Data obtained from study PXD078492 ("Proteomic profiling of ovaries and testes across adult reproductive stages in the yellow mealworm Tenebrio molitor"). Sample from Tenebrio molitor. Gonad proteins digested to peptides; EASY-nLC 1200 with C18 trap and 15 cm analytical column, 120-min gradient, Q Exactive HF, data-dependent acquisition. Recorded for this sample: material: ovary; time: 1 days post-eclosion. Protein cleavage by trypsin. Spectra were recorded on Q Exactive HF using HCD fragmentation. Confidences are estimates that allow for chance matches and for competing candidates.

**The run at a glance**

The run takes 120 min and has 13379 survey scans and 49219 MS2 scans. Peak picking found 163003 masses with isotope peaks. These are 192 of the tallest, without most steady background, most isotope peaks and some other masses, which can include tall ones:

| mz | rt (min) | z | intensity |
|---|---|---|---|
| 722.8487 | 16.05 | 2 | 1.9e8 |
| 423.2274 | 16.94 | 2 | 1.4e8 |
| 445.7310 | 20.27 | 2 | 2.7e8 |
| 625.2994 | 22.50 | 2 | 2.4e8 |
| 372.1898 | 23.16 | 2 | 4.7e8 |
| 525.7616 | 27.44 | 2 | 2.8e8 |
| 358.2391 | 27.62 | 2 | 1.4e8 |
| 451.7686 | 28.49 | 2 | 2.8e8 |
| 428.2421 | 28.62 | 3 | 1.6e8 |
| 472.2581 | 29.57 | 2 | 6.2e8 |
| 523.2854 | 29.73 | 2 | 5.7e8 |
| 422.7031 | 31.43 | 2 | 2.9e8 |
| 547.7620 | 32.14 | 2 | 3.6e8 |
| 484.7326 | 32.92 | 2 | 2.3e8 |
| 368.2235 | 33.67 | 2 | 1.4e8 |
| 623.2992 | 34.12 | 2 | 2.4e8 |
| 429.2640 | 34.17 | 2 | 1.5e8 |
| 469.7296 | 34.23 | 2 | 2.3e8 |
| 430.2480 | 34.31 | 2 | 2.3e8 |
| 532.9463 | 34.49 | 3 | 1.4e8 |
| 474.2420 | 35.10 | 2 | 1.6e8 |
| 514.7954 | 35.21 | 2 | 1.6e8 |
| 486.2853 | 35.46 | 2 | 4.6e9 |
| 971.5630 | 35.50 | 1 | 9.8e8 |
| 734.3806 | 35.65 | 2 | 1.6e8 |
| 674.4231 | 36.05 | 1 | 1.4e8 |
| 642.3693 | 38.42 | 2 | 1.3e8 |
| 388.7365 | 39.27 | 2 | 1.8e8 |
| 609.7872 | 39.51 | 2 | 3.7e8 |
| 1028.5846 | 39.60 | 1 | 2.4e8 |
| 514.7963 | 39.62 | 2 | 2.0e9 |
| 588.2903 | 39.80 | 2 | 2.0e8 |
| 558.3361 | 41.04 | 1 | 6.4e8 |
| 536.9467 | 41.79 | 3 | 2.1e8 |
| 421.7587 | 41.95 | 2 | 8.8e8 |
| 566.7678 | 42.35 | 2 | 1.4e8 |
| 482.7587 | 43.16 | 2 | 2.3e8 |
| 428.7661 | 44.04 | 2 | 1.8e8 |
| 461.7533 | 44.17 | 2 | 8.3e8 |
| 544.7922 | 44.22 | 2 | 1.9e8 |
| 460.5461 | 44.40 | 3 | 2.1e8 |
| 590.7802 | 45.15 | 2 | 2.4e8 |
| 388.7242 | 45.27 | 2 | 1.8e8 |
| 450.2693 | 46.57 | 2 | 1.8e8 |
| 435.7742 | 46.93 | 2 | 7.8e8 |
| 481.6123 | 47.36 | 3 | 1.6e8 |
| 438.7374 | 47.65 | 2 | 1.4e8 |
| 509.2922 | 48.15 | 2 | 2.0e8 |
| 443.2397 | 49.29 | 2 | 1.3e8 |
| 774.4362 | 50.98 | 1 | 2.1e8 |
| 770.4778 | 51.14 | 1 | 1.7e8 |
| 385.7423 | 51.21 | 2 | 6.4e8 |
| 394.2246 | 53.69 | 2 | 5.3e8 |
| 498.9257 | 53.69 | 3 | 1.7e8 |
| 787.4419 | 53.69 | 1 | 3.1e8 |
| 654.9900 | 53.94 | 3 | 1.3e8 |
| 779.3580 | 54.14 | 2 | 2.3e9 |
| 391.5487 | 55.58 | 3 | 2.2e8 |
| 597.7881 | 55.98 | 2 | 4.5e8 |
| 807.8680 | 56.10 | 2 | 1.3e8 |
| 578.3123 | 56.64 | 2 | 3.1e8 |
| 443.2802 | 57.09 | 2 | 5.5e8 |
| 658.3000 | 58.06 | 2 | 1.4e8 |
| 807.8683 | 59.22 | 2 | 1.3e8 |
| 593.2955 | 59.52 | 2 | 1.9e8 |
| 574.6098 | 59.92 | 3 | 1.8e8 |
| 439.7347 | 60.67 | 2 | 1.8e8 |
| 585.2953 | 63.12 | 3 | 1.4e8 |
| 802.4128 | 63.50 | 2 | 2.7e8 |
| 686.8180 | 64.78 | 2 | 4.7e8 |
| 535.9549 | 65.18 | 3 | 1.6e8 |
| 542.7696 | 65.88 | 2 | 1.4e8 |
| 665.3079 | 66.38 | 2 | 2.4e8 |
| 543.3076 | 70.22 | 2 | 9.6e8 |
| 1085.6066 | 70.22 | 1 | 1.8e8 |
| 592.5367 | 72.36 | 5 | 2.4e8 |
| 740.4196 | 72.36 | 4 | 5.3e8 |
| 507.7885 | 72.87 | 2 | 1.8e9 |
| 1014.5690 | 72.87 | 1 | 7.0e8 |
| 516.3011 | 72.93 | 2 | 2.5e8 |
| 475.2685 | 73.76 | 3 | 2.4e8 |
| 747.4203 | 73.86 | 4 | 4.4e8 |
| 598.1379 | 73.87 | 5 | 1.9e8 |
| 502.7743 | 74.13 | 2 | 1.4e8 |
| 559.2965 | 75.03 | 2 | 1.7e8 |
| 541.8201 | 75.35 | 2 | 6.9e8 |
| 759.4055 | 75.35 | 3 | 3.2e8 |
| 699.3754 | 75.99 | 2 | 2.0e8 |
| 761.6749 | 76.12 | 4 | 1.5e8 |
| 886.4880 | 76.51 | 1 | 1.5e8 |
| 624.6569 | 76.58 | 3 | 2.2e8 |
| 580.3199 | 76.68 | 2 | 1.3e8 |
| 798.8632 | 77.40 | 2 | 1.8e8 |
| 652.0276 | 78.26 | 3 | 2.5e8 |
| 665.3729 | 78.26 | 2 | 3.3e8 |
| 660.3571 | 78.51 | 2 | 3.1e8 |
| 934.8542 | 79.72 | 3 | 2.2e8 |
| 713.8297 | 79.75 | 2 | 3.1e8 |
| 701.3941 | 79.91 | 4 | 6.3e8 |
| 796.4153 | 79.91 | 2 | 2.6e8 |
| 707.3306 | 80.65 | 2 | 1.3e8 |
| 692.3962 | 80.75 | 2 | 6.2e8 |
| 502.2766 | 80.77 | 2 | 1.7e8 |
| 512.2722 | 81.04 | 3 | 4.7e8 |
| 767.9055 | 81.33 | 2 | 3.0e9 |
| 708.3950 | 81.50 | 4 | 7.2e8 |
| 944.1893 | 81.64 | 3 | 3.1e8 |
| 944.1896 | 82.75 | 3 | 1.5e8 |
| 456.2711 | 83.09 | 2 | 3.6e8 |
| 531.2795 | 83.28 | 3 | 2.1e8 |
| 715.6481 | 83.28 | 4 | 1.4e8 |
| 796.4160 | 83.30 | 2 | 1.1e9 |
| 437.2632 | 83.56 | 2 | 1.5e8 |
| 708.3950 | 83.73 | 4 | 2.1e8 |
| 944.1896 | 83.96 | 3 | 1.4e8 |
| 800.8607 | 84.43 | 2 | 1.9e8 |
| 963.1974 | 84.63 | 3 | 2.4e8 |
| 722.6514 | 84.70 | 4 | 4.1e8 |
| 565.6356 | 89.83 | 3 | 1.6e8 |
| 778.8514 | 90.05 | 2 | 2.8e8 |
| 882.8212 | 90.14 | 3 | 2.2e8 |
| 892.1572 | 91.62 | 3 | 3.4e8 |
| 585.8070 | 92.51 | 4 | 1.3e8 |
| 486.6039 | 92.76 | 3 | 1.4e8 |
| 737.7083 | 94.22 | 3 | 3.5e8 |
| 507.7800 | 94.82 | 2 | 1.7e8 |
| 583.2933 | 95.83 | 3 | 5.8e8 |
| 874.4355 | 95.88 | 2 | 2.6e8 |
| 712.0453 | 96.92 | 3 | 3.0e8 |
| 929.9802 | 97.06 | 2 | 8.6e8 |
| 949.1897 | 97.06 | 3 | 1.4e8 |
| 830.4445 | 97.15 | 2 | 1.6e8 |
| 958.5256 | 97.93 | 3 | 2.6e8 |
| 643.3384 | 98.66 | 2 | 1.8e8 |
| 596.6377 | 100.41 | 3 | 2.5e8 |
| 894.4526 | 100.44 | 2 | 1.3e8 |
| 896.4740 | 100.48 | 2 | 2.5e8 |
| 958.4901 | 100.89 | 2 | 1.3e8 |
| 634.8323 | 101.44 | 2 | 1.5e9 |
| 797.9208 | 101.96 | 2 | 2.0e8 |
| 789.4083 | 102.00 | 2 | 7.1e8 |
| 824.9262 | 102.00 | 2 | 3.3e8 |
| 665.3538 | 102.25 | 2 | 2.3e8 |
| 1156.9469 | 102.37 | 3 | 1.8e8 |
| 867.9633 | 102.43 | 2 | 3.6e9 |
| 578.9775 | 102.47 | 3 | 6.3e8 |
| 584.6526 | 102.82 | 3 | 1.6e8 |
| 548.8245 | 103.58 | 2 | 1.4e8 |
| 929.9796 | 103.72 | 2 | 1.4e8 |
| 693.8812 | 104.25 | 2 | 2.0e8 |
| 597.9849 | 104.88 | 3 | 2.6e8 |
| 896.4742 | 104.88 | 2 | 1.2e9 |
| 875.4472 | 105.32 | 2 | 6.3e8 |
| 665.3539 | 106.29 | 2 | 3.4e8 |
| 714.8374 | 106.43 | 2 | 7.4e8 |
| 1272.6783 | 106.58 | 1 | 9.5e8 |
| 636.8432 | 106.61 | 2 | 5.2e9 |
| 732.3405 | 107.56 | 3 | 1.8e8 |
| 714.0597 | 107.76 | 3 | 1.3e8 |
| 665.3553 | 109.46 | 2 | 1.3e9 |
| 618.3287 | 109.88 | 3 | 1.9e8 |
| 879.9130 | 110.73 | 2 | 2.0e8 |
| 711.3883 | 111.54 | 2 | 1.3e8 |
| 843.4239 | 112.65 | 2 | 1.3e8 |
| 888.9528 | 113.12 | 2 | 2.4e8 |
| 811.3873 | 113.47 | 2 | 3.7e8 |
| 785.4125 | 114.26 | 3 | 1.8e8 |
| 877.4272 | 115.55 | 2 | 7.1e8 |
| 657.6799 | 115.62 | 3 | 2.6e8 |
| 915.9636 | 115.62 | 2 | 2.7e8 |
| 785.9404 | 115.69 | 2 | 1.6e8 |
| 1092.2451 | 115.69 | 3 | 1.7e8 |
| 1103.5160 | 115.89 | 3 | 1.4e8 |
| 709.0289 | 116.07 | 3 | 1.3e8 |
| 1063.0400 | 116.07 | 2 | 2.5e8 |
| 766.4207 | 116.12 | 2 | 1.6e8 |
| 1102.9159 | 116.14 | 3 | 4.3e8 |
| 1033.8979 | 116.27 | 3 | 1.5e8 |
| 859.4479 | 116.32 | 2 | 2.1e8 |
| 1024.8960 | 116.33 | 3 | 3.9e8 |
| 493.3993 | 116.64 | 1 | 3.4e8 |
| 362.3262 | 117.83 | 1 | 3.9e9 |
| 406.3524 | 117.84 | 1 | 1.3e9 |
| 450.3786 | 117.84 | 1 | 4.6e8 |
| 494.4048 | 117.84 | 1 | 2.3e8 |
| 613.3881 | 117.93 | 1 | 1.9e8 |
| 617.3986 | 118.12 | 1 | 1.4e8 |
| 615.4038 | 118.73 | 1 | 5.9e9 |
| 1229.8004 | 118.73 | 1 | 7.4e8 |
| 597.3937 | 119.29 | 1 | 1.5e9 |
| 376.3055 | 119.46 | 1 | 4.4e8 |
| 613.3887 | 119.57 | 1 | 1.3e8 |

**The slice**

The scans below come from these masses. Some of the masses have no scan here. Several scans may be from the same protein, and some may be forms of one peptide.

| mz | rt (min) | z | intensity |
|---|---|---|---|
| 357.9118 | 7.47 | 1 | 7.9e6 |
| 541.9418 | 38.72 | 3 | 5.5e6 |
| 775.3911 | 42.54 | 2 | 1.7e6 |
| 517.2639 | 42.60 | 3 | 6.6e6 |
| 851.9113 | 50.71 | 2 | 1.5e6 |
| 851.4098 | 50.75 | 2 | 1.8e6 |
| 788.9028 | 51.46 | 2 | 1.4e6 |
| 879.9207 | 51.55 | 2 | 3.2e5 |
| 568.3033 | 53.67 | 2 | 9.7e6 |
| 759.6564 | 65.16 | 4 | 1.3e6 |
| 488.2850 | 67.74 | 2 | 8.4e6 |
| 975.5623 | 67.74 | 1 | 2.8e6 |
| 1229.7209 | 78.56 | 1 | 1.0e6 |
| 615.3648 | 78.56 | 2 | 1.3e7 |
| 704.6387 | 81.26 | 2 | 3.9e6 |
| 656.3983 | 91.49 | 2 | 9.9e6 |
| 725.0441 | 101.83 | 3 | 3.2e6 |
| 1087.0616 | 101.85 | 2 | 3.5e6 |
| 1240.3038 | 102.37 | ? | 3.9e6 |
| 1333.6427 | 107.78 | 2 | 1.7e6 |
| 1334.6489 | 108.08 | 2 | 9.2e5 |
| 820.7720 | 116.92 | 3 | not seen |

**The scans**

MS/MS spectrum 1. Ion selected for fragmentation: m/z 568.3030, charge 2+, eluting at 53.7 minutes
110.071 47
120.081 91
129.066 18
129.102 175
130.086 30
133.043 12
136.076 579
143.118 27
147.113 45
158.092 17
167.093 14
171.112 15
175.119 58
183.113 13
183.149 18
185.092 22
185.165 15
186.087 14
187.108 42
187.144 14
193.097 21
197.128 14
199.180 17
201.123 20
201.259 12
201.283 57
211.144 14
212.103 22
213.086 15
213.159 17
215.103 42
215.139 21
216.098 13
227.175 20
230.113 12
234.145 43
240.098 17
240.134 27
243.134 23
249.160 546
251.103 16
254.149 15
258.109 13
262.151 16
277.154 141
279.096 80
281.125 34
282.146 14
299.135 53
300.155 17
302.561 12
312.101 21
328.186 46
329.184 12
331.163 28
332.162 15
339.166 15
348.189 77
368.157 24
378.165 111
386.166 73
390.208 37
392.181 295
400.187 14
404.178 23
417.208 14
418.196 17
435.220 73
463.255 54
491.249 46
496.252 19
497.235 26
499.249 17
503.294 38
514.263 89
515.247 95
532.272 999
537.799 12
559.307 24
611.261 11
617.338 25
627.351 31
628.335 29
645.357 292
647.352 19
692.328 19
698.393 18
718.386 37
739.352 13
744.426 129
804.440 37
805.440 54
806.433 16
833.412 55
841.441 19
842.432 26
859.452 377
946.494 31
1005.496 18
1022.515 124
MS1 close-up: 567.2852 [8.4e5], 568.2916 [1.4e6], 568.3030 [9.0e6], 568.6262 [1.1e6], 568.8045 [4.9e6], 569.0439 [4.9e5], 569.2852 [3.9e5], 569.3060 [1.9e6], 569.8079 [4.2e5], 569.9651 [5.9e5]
Potential peptides:
1. IYDVLPSNSK 99%
Source protein: 3-hydroxyisobutyrate dehydrogenase (GEV33_009687, A0A8J6HE63)
Ions assigned:
y1-H2O 129.102
y1-NH3 130.086
immonium Y 136.076
y1 147.113
int. LP-CO 183.149
int. PS 185.092
int. VL-CO 185.165
int. DV-CO 187.108
int. LP 211.144
int. VL 213.159
int. DV 215.103
y2 234.145
a2 249.160
int. YD-CO 251.103
b2 277.154
int. YD 279.096
int. PSN-H2O 281.125
int. PSN 299.135
int. DVL 328.186
y3-NH3 331.163
y3 348.189
int. YDV 378.165
int. PSNS 386.166
b3 392.181
y4-H2O 417.208
y4-NH3 418.196
y4 435.220
a4 463.255
b4 491.249
y5-H2O 514.263
y5-NH3 515.247
y5 532.272
y6-H2O 627.351
y6-NH3 628.335
y6 645.357
y7 744.426
y8-H2O 841.441
y8-NH3 842.432
y8 859.452
y9-NH3 1005.496
y9 1022.515

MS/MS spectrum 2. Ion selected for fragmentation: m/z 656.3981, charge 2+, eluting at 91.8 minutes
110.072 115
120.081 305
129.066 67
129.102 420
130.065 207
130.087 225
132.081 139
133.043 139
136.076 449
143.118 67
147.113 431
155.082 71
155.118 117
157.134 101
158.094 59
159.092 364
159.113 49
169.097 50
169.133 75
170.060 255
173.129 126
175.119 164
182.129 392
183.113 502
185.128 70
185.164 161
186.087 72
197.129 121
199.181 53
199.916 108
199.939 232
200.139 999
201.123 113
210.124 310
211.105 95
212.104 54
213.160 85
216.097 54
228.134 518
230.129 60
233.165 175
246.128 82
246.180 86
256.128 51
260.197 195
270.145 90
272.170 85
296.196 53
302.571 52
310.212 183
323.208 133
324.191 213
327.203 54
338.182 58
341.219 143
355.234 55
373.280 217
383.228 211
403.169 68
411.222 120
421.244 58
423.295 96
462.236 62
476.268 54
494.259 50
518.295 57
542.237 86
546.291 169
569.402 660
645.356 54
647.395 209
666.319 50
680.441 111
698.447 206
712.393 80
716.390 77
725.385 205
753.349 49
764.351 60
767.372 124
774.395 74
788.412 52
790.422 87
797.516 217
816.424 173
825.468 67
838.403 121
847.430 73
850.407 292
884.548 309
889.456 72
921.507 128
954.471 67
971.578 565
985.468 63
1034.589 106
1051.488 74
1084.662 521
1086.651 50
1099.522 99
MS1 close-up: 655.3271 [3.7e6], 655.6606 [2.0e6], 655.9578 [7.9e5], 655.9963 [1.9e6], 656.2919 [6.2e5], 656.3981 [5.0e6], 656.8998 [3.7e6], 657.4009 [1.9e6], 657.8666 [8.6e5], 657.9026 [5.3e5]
Potential peptides:
1. QVLSSVEPVLLK 99%
Source protein: 3-hydroxyisobutyrate dehydrogenase (GEV33_009687, A0A8J6HE63)
Ions assigned:
y1-H2O 129.102
y1-NH3 130.087
y1 147.113
int. PV-CO 169.133
int. LS-CO 173.129
int. LS-H2O 183.113
int. VL-CO 185.164
int. PV 197.129
a2 200.139
int. LS 201.123
b2-H2O 210.124
b2-NH3 211.105
int. VL 213.160
b2 228.134
y2 260.197
int. PVL 310.212
b3-H2O 323.208
b3-NH3 324.191
b3 341.219
y3 373.280
b4-NH3 411.222
int. PVLL 423.295
y5 569.402
precursor-H2O++ 647.395
y6-H2O 680.441
y6 698.447
b7-H2O 725.385
y7 797.516
y8 884.548
b9-H2O 921.507
y9 971.578
b10-H2O 1034.589
y10 1084.662

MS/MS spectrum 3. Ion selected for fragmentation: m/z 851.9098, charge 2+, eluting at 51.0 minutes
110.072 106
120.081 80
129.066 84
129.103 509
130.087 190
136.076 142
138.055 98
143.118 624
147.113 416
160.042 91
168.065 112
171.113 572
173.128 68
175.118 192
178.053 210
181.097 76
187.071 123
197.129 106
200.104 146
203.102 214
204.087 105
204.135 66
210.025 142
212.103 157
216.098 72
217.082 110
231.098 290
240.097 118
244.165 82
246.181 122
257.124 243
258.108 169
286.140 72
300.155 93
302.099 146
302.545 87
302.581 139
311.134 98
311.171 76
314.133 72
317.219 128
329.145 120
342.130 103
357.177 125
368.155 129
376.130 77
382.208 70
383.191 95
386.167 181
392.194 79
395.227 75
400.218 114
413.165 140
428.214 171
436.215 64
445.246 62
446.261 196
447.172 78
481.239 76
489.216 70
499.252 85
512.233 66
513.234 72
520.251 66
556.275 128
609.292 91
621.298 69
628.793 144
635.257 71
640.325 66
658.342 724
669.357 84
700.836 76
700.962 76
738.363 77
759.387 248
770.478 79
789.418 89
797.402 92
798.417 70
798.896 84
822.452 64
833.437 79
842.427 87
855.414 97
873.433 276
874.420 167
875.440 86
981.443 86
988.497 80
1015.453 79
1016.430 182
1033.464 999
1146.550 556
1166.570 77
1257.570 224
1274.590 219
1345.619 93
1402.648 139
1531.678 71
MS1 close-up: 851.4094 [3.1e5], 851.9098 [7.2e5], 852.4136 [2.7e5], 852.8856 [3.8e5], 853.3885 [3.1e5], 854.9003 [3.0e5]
Potential peptides:
1. AVEGAQIC(+57.02)NTPDEAVK isolated at M+1 99%
Source protein: 3-hydroxyisobutyrate dehydrogenase (GEV33_009687, A0A8J6HE63)
Ions assigned:
int. GA 129.066
y1-H2O 129.103
y1-NH3 130.087
a2 143.118
y1 147.113
b2 171.113
int. EG 187.071
int. AQ 200.104
int. NT 216.098
int. EGA-H2O 240.097
y2 246.181
int. GAQ 257.124
int. EGA 258.108
int. VEG 286.140
b3 300.155
int. TPD 314.133
y3 317.219
int. PDE 342.130
b4 357.177
int. C(+57.02)NT 376.130
int. EGAQ 386.167
a5 400.218
int. PDEA 413.165
b5 428.214
y4 446.261
int. IC(+57.02)NT 489.216
int. PDEAV 512.233
int. PDEAV iso1 513.234
b6 556.275
y6-H2O 640.325
y6 658.342
b7 669.357
y7 759.387
y8-H2O 855.414
y8 873.433
y9-H2O 1015.453
y9-NH3 1016.430
y9 1033.464
y10 1146.550
y11-NH3 1257.570

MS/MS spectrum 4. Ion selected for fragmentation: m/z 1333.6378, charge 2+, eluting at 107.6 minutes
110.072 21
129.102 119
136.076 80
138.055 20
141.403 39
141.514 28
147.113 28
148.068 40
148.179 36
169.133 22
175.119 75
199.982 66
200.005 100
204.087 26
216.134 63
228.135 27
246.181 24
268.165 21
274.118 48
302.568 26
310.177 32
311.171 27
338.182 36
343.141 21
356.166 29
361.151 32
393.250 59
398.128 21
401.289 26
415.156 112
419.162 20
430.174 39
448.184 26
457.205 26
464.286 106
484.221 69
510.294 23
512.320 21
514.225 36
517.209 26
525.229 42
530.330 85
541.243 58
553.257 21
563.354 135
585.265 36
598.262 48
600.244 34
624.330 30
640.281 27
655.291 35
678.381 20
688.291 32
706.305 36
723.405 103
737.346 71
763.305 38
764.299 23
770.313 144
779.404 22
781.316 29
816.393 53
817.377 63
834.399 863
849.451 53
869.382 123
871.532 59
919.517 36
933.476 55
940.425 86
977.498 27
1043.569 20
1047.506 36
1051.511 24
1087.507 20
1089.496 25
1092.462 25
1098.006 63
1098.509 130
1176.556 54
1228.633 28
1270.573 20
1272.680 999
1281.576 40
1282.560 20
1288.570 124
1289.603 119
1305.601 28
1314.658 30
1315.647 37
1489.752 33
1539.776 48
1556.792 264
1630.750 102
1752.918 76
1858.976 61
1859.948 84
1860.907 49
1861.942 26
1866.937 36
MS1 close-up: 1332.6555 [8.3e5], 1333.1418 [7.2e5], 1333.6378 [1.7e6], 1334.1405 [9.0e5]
Potential peptides:
1. SWSSSTYN(+0.98)PVPGIIENVPPSNEYK 60%
2. SWSSSTYNPVPGIIENVPPSNEYK isolated at M+1 25%
Source protein: 3-hydroxyisobutyrate dehydrogenase (GEV33_009687, A0A8J6HE63)
Ions assigned for the first candidate:
y1-H2O 129.102
immonium Y 136.076
y1 147.113
int. PGI 268.165
b2 274.118
y2 310.177
int. NVP 311.171
b3-H2O 343.141
b3 361.151
b4-H2O 430.174
b4 448.184
int. PVPGI 464.286
int. PGIIE 510.294
b5-H2O 517.209
int. PPSNE 525.229
y4 553.257
int. PPSNEY 688.291
y6 737.346
b7-H2O 781.316
y7-H2O 816.393
y7-NH3 817.377
y7 834.399
y8 933.476
y9 1047.506
b10-H2O 1092.462
y10 1176.556
y14-NH3 1539.776
y14 1556.792
y16 1752.918

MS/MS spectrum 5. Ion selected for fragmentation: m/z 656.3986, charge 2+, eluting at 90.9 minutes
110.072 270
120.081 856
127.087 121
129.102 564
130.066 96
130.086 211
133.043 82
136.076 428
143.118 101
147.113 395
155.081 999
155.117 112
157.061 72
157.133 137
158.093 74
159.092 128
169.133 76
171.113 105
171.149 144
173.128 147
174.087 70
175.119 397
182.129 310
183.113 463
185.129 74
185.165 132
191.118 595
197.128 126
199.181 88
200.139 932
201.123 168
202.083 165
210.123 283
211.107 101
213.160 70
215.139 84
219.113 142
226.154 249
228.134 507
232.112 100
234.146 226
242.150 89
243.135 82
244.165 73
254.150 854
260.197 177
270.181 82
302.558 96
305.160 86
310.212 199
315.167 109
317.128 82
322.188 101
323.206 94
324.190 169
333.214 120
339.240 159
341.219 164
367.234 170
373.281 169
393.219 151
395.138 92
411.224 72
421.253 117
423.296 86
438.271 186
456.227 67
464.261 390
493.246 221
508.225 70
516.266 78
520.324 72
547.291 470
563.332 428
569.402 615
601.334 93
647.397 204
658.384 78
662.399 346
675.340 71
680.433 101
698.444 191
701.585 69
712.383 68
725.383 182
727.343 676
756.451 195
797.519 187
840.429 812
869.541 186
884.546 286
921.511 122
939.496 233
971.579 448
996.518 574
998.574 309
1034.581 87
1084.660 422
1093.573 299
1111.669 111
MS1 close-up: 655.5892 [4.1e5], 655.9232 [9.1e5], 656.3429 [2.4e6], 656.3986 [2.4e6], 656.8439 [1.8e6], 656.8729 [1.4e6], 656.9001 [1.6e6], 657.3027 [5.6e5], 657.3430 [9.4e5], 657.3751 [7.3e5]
Same precursor as scan 2. The peaks in common include scan 2's y2, y3, y5, y6, y7, y8, y9 and y10.
Potential peptides:
1. QVLSSVEPVLLK 99%
Source protein: 3-hydroxyisobutyrate dehydrogenase (GEV33_009687, A0A8J6HE63)
Ions assigned:
y1-H2O 129.102
y1-NH3 130.086
y1 147.113
a2 200.139
b2-H2O 210.123
b2-NH3 211.107
b2 228.134
y2 260.197
int. PVL 310.212
b3-H2O 323.206
b3-NH3 324.190
b3 341.219
y3 373.281
b4-NH3 411.224
int. PVLL 423.296
y5 569.402
precursor-H2O++ 647.397
y6-H2O 680.433
y6 698.444
b7-H2O 725.383
y7 797.519
y8 884.546
b9-H2O 921.511
y9 971.579
b10-H2O 1034.581
y10 1084.660

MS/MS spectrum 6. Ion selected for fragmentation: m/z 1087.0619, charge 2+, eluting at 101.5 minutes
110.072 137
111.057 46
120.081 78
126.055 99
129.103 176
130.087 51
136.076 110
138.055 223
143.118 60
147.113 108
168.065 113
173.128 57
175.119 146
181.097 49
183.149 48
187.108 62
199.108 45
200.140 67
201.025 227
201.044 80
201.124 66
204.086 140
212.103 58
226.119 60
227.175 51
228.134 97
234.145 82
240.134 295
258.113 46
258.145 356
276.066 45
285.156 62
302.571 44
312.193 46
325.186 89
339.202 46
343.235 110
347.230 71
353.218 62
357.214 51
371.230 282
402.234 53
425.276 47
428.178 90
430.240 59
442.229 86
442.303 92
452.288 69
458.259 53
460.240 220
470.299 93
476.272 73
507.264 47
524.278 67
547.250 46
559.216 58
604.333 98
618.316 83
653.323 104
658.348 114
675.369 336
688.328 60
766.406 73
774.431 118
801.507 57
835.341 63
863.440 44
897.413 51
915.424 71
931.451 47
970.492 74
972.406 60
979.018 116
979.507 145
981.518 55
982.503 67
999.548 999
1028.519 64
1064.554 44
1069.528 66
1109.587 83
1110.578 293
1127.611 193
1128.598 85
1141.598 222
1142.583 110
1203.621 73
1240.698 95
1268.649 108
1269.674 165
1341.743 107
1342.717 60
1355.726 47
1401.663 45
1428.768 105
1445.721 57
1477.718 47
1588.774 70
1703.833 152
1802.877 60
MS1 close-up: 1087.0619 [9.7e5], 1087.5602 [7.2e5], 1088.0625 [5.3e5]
Potential peptides:
1. GSLLVDC(+57.02)STIQPQVAQELSK 99%
Source protein: 3-hydroxyisobutyrate dehydrogenase (GEV33_009687, A0A8J6HE63)
Ions assigned:
y1-H2O 129.103
y1-NH3 130.087
y1 147.113
int. SL-CO 173.128
int. QV-CO 200.140
int. SL 201.124
int. QP 226.119
int. LL 227.175
int. QV 228.134
y2 234.145
b3-H2O 240.134
b3 258.145
int. DC(+57.02) 276.066
int. PQV 325.186
int. IQP 339.202
a4 343.235
y3 347.230
b4-H2O 353.218
b4 371.230
int. AQEL 442.229
a5 442.303
b5-H2O 452.288
y4-H2O 458.259
b5 470.299
y4 476.272
y5 604.333
int. PQVAQE 653.323
y6-NH3 658.348
y6 675.369
y7 774.431
b9-H2O 915.424
y9 999.548
b10-H2O 1028.519
y10-H2O 1109.587
y10-NH3 1110.578
y10 1127.611
y11 1240.698
y12 1341.743
y13 1428.768
y15 1703.833
y16 1802.877

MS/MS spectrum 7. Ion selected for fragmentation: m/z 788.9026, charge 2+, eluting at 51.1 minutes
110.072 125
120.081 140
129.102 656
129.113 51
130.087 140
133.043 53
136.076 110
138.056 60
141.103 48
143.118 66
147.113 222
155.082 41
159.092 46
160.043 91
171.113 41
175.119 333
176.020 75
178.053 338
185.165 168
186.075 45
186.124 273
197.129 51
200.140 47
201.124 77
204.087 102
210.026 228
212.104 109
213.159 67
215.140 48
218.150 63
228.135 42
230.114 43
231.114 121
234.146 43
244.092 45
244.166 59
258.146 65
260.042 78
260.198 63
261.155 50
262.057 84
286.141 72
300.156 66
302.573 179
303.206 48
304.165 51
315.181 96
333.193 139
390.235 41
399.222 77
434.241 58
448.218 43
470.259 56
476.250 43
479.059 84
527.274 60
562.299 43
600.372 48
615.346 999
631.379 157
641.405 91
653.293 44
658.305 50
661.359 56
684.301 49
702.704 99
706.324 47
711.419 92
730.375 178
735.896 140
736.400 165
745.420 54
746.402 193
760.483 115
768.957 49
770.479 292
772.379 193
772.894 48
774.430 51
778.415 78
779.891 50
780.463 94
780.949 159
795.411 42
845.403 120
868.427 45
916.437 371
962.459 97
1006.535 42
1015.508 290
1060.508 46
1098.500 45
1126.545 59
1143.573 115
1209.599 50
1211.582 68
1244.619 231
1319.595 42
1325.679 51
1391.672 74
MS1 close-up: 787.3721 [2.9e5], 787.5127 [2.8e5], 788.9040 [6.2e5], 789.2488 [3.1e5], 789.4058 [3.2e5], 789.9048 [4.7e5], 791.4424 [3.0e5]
Potential peptides:
1. GKFTQVADDPETLR 99%
Source protein: 3-hydroxyisobutyrate dehydrogenase (GEV33_009687, A0A8J6HE63)
Ions assigned:
immonium F 120.081
immonium R 129.113
y1 175.119
b2 186.124
int. VAD 286.141
b3-H2O 315.181
b3 333.193
b4 434.241
int. FTQV 476.250
b5 562.299
y5 615.346
y6 730.375
precursor-H2O++ 779.891
y7 845.403
y8 916.437
b9 962.459
y9 1015.508
y10-NH3 1126.545
y10 1143.573
y11 1244.619
y12 1391.672

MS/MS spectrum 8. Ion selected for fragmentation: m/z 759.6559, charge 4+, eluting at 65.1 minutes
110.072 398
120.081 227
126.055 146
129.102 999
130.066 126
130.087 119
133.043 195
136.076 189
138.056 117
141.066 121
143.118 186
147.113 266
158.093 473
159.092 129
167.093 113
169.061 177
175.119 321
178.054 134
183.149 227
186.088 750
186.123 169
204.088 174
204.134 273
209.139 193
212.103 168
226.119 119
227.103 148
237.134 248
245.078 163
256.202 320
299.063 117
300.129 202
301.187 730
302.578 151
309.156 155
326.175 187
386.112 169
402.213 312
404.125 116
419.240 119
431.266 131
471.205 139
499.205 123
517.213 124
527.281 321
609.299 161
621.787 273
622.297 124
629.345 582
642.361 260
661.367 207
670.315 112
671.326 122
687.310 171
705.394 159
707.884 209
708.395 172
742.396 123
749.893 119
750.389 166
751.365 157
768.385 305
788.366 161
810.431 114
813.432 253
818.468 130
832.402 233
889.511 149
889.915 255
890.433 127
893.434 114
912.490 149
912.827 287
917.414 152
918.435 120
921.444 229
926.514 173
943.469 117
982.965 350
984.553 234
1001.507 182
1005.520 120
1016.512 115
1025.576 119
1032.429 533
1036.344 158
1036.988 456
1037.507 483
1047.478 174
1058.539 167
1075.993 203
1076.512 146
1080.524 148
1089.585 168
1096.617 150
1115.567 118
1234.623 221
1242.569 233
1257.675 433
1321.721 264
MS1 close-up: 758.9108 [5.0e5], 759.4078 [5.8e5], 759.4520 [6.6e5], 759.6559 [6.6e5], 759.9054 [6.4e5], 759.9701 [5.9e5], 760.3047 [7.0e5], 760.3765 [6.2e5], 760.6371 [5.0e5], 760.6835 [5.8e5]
Potential peptides:
1. NANPPNPPHQPPPVKQPQAVIGNPNNIGK isolated at M+1 90%
Source protein: 3-hydroxyisobutyrate dehydrogenase (GEV33_009687, A0A8J6HE63)
Ions assigned:
immonium H 110.072
y1-H2O 129.102
y1-NH3 130.087
y1 147.113
a2 158.093
b2-NH3 169.061
b2 186.088
y2-H2O 186.123
y2 204.134
b3 300.129
int. NPP 309.156
y4 431.266
b12-H2O++ 622.297
y6 642.361
y13++ 661.367
b13-NH3++ 671.326
b7-H2O 687.310
y8 813.432
y26+++ 912.490
y26+++ iso1 912.827
b9-H2O 921.444
y9 926.514
y19++ 984.553
b19++ 1005.520
y10 1025.576
y11 1096.617
y13 1321.721

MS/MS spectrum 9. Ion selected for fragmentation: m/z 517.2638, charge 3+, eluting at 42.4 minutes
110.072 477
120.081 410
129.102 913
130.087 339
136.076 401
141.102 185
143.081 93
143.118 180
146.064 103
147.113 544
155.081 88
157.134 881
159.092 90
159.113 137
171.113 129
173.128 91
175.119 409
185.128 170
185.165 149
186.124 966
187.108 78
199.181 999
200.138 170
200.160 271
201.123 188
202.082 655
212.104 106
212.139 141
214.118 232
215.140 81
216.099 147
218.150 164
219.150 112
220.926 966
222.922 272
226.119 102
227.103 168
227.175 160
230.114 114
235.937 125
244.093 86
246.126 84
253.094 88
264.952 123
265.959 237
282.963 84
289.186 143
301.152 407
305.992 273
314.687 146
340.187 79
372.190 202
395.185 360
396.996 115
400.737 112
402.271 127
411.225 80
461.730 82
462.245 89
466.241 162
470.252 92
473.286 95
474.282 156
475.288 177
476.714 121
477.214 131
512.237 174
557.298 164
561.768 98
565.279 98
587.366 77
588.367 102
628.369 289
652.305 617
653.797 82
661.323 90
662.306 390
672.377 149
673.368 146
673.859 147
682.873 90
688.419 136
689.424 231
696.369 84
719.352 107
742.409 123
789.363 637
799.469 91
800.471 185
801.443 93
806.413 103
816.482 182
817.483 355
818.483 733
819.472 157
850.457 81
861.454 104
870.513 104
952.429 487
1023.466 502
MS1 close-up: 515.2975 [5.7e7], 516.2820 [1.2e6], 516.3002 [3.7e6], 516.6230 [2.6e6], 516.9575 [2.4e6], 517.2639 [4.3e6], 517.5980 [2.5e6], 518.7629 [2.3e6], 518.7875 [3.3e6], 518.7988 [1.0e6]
Potential peptides:
1. IISNVAYHGEYQR 99%
Source protein: 3-hydroxyisobutyrate dehydrogenase (GEV33_009687, A0A8J6HE63)
Ions assigned:
immonium H 110.072
immonium Y 136.076
y1 175.119
a2 199.181
b2 227.175
int. SNV 301.152
int. SNVA 372.190
y6++ 395.185
b4-NH3 411.225
y3 466.241
y7++ 476.714
y7++ iso1 477.214
y8++ 512.237
y9++ 561.768
y5 652.305
y11-NH3++ 653.797
y11++ 662.306
y6 789.363
y7 952.429
y8 1023.466

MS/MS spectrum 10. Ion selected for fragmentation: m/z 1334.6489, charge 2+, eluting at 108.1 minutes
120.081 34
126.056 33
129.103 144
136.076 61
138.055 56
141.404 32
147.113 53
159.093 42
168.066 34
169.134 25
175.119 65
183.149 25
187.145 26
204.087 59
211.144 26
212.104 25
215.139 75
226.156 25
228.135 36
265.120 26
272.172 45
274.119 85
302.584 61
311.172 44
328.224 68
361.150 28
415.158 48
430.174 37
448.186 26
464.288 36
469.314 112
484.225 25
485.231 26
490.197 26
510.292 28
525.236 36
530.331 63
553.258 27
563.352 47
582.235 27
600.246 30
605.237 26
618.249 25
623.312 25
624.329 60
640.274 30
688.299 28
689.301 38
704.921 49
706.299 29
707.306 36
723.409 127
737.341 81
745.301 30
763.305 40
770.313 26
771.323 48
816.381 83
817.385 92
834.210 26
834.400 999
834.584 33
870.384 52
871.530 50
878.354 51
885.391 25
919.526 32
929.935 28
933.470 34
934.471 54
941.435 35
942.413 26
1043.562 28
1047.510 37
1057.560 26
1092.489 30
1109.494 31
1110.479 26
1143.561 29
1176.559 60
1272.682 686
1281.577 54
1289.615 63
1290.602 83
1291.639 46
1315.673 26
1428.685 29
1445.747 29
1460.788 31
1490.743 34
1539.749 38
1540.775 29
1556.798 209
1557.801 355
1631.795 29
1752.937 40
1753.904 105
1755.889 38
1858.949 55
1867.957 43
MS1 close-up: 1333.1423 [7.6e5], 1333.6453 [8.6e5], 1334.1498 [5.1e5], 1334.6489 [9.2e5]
Potential peptides:
1. SWSSSTYNPVPGIIENVPPSNEYK isolated at M+3 85%
2. SWSSSTYN(+0.98)PVPGIIENVPPSNEYK isolated at M+2 15%
Source protein: 3-hydroxyisobutyrate dehydrogenase (GEV33_009687, A0A8J6HE63)
Ions assigned for the first candidate:
y1-H2O 129.103
immonium Y 136.076
y1 147.113
immonium W 159.093
b2 274.119
int. NPV 311.172
b3 361.150
b4-H2O 430.174
b4 448.186
int. PVPGI 464.288
int. PGIIE 510.292
y4 553.258
b6-H2O 618.249
int. PPSNEY 688.299
int. PPSNEY iso1 689.301
y6 737.341
y7-H2O 816.381
y7-NH3 817.385
y7 834.400
y8 933.470
y8 iso1 934.471
y9 1047.510
b10 1109.494
y10 1176.559
y14-NH3 1539.749
y14 1556.798
y14 iso1 1557.801
y16 1752.937

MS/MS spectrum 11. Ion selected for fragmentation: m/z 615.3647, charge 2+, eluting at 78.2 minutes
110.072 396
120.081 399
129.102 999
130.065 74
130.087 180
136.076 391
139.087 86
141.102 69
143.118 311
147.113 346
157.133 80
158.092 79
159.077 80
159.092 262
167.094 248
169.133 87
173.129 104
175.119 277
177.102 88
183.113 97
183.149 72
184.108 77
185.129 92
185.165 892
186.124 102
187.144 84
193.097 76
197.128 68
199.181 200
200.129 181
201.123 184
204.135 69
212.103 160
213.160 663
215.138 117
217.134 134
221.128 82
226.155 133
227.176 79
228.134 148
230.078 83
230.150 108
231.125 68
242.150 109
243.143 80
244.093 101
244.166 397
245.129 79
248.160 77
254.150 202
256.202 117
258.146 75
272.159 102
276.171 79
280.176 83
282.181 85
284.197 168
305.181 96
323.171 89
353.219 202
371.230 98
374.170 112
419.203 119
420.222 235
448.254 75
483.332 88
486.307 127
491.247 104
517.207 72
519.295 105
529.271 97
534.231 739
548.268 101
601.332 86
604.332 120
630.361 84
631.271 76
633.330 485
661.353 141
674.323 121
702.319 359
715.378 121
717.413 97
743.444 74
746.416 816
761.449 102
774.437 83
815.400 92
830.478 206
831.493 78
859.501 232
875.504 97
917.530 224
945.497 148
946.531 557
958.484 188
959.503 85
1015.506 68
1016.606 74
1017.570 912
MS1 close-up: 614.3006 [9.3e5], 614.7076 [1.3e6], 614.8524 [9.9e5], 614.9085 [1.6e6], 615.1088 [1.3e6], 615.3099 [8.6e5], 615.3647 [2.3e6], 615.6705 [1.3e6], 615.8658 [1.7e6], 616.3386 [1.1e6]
Potential peptides:
1. VLASIINVSTGR 99%
Source protein: 3-hydroxyisobutyrate dehydrogenase (GEV33_009687, A0A8J6HE63)
Ions assigned:
y1-NH3 158.092
y1 175.119
a2 185.165
b2 213.160
int. LAS-H2O 254.150
a3 256.202
int. LAS 272.159
b3 284.197
b4-H2O 353.219
b4 371.230
y4 420.222
y5 519.295
y6 633.330
y7 746.416
y8 859.501
y9 946.531
y10 1017.570

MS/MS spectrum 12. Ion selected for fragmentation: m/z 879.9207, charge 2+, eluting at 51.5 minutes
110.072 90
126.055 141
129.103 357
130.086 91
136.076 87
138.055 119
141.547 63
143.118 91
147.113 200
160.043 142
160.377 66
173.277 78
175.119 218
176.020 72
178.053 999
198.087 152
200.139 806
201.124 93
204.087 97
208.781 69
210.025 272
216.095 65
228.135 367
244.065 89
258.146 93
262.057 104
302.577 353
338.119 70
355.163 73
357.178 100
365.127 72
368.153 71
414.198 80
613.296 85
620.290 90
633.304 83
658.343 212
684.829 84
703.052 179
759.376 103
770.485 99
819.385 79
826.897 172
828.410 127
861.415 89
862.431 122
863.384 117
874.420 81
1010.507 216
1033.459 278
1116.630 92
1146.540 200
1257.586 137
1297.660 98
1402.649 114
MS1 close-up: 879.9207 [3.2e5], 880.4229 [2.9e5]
Potential peptides:
1. (+57.02)-AVEGAQIC(+57.02)NTPDEAVK 65%
Source protein: 3-hydroxyisobutyrate dehydrogenase (GEV33_009687, A0A8J6HE63), if the peptide is right
Ions assigned:
y1-H2O 129.103
y1-NH3 130.086
y1 147.113
a2 200.139
b2 228.135
b3 357.178
b4 414.198
b6 613.296
y6 658.343
y7 759.376
y9 1033.459
y10 1146.540
y11-NH3 1257.586
y13 1402.649

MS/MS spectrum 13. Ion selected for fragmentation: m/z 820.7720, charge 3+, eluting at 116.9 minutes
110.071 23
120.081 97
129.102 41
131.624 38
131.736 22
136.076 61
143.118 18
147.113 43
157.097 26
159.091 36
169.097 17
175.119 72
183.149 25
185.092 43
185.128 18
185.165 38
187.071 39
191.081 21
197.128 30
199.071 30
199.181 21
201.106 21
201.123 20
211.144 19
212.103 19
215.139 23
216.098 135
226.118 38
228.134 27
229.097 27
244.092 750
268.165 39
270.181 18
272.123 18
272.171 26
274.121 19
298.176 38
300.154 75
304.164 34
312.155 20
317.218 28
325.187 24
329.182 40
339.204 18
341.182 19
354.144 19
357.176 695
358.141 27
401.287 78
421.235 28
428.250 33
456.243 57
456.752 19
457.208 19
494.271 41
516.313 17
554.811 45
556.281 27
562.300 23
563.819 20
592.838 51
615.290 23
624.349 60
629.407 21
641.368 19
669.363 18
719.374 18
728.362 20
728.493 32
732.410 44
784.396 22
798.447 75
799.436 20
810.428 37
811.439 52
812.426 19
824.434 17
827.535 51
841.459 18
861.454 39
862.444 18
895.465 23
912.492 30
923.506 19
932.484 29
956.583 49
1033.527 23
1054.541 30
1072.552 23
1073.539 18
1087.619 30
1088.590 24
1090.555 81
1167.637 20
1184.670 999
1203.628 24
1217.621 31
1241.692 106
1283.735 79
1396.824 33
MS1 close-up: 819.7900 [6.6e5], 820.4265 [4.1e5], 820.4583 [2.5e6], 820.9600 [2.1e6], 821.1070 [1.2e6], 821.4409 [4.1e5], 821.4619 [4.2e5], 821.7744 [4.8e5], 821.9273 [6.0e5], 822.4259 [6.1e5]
Potential peptides:
1. LC(+57.02)NNLILAITMIGTAEGMNLGIK 90%
Source protein: 3-hydroxyisobutyrate dehydrogenase (GEV33_009687, A0A8J6HE63)
Ions assigned:
y1-H2O 129.102
y1 147.113
b2 274.121
y3 317.218
b5 615.290
b6 728.362
y7 732.410
y16++ 810.428
b7-NH3 824.434
b7 841.459
y8 861.454
b8-NH3 895.465
b8 912.492
y18++ 923.506
y9 932.484
y10 1033.527
y11-H2O 1072.552
y11-NH3 1073.539
y11 1090.555
y12 1203.628

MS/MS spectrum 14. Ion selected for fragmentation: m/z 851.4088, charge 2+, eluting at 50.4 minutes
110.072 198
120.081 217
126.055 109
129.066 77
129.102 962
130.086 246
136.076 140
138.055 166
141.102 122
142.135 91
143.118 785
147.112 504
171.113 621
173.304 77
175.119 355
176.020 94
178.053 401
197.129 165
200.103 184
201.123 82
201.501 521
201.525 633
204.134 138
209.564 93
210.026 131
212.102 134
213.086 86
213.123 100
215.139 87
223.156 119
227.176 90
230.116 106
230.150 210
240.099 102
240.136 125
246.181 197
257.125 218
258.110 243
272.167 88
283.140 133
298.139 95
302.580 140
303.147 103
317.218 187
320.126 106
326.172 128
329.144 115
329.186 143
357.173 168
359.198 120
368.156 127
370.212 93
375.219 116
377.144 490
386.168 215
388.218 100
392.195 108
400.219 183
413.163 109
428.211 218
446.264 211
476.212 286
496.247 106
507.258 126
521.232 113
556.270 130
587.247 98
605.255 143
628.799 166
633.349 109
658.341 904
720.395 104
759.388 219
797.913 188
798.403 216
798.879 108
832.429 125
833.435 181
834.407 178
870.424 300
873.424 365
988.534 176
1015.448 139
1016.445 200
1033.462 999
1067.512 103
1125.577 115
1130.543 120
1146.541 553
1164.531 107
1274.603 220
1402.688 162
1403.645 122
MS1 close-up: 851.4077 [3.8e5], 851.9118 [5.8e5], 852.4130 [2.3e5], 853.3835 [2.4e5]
Potential peptides:
1. AVEGAQIC(+57.02)NTPDEAVK 99%
Source protein: 3-hydroxyisobutyrate dehydrogenase (GEV33_009687, A0A8J6HE63)
Ions assigned:
y1-H2O 129.102
y1-NH3 130.086
a2 143.118
y1 147.112
b2 171.113
int. EGA-H2O 240.099
y2 246.181
int. GAQ 257.125
int. EGA 258.110
y3 317.218
b4 357.173
int. EGAQ 386.168
a5 400.219
b5 428.211
y4 446.264
b6 556.270
y11-H2O++ 628.799
y6 658.341
y7 759.388
y8 873.424
y9-H2O 1015.448
y9-NH3 1016.445
y9 1033.462
y10 1146.541
y11 1274.603

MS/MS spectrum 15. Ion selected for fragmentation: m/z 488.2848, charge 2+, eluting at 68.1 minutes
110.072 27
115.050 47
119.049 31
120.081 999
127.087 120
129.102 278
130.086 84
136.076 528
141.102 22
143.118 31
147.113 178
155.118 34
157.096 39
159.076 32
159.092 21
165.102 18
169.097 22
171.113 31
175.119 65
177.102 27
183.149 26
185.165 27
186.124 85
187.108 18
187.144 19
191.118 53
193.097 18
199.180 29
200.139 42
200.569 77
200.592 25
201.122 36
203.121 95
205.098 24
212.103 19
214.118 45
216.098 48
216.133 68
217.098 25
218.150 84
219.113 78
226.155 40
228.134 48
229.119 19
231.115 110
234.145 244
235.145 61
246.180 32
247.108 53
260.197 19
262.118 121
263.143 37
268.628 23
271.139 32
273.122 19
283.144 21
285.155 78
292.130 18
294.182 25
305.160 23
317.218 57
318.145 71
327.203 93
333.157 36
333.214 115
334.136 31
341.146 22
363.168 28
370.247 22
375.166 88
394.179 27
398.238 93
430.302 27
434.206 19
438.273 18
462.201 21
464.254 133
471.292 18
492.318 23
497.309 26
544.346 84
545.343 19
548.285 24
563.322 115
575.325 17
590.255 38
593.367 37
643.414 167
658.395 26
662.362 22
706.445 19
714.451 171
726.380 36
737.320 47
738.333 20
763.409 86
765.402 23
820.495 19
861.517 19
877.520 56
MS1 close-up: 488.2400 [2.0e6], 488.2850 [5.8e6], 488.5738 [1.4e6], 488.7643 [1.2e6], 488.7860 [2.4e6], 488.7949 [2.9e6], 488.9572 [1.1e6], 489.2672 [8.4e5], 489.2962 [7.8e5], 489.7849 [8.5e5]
Potential peptides:
1. GGFAVNLVAK 99%
Source protein: 3-hydroxyisobutyrate dehydrogenase (GEV33_009687, A0A8J6HE63)
Ions assigned:
b2 115.050
immonium F 120.081
y1-H2O 129.102
y1-NH3 130.086
y1 147.113
y2-H2O 200.139
y2-NH3 201.122
y2 218.150
b3 262.118
int. AVN 285.155
a4 305.160
y3 317.218
int. VNL 327.203
b4 333.157
int. AVNL 398.238
y4 430.302
y5 544.346
y6 643.414
y7 714.451
y8 861.517

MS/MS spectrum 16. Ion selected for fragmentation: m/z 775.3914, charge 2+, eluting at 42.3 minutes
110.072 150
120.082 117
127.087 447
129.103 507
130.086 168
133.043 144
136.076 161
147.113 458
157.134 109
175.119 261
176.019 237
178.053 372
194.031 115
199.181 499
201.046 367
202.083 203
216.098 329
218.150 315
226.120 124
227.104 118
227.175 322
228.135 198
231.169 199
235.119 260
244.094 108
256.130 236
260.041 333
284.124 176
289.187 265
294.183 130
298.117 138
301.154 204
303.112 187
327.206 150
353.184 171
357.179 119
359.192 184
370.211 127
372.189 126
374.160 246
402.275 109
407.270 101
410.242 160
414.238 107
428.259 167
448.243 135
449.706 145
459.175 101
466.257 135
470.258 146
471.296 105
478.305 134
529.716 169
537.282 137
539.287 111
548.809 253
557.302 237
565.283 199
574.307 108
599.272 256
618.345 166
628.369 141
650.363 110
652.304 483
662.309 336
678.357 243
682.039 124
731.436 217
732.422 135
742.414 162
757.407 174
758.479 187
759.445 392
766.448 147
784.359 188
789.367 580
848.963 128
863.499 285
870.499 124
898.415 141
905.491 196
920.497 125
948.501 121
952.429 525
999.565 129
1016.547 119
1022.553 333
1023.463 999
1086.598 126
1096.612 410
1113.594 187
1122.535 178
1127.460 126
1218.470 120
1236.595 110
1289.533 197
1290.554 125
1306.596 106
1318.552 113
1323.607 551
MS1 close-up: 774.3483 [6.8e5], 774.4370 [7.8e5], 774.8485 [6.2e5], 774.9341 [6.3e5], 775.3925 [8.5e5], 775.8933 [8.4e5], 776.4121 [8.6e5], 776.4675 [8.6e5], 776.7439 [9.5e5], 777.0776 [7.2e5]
The same neutral mass as scan 9, at another charge and at about the same time. Shared peaks include scan 9's b2, y1, y5, y6, y7, y8 and y11++.
Potential peptides:
1. IISNVAYHGEYQR 99%
Source protein: 3-hydroxyisobutyrate dehydrogenase (GEV33_009687, A0A8J6HE63)
Ions assigned:
immonium H 110.072
immonium Y 136.076
y1 175.119
a2 199.181
b2 227.175
int. SNV 301.154
int. SNVA 372.189
b4-H2O 410.242
int. ISNV 414.238
b4 428.259
y5 652.304
y11++ 662.309
y6 789.367
y7 952.429
y8 1023.463
y9 1122.535
y10 1236.595
y11-NH3 1306.596
y11 1323.607
Likely interfering peptide: ALQDHLKNPEIAAK (2+), giving y1 147.113, y2 218.150, y3 289.187, y4 402.275, y6 628.369, b6 678.357, y7 742.414, b8 920.497

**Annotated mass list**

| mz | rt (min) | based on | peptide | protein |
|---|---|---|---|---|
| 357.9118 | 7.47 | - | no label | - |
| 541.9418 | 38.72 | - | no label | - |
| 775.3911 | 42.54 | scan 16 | IISNVAYHGEYQR | 3-hydroxyisobutyrate dehydrogenase (A0A8J6HE63) |
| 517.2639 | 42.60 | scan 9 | IISNVAYHGEYQR | 3-hydroxyisobutyrate dehydrogenase (A0A8J6HE63) |
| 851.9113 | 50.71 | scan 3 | AVEGAQIC(+57.02)NTPDEAVK isolated at M+1 | 3-hydroxyisobutyrate dehydrogenase (A0A8J6HE63) |
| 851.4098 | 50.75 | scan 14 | AVEGAQIC(+57.02)NTPDEAVK | 3-hydroxyisobutyrate dehydrogenase (A0A8J6HE63) |
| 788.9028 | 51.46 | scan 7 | GKFTQVADDPETLR | 3-hydroxyisobutyrate dehydrogenase (A0A8J6HE63) |
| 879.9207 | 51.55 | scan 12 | (+57.02)-AVEGAQIC(+57.02)NTPDEAVK (uncertain) | 3-hydroxyisobutyrate dehydrogenase (A0A8J6HE63), if the peptide is right |
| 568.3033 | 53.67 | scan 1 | IYDVLPSNSK | 3-hydroxyisobutyrate dehydrogenase (A0A8J6HE63) |
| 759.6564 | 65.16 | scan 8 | NANPPNPPHQPPPVKQPQAVIGNPNNIGK isolated at M+1 | 3-hydroxyisobutyrate dehydrogenase (A0A8J6HE63) |
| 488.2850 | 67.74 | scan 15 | GGFAVNLVAK | 3-hydroxyisobutyrate dehydrogenase (A0A8J6HE63) |
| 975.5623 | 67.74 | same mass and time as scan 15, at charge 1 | GGFAVNLVAK | 3-hydroxyisobutyrate dehydrogenase (A0A8J6HE63) |
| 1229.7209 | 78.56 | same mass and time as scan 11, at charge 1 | VLASIINVSTGR | 3-hydroxyisobutyrate dehydrogenase (A0A8J6HE63) |
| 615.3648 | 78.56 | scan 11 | VLASIINVSTGR | 3-hydroxyisobutyrate dehydrogenase (A0A8J6HE63) |
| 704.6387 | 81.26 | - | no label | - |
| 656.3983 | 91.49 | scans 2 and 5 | QVLSSVEPVLLK | 3-hydroxyisobutyrate dehydrogenase (A0A8J6HE63) |
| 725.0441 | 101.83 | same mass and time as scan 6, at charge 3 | GSLLVDC(+57.02)STIQPQVAQELSK | 3-hydroxyisobutyrate dehydrogenase (A0A8J6HE63) |
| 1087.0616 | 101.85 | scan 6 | GSLLVDC(+57.02)STIQPQVAQELSK | 3-hydroxyisobutyrate dehydrogenase (A0A8J6HE63) |
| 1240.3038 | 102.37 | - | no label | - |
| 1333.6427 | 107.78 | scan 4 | SWSSSTYN(+0.98)PVPGIIENVPPSNEYK (uncertain) | 3-hydroxyisobutyrate dehydrogenase (A0A8J6HE63) |
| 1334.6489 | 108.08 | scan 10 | SWSSSTYNPVPGIIENVPPSNEYK isolated at M+3 | 3-hydroxyisobutyrate dehydrogenase (A0A8J6HE63) |
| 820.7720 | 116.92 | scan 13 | LC(+57.02)NNLILAITMIGTAEGMNLGIK | 3-hydroxyisobutyrate dehydrogenase (A0A8J6HE63) |

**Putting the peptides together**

- Scans 1, 2, 3, 4, 5, 6, 7, 8, 9, 10, 11, 13, 14, 15 and 16: 11 peptides of 3-hydroxyisobutyrate dehydrogenase (GEV33_009687, A0A8J6HE63). These scans cover residues 14-39, 71-90, 125-136, 155-177, 184-229, 848-861, 868-880 and 903-931 of its 1047 residues. Scan 12 may belong here too.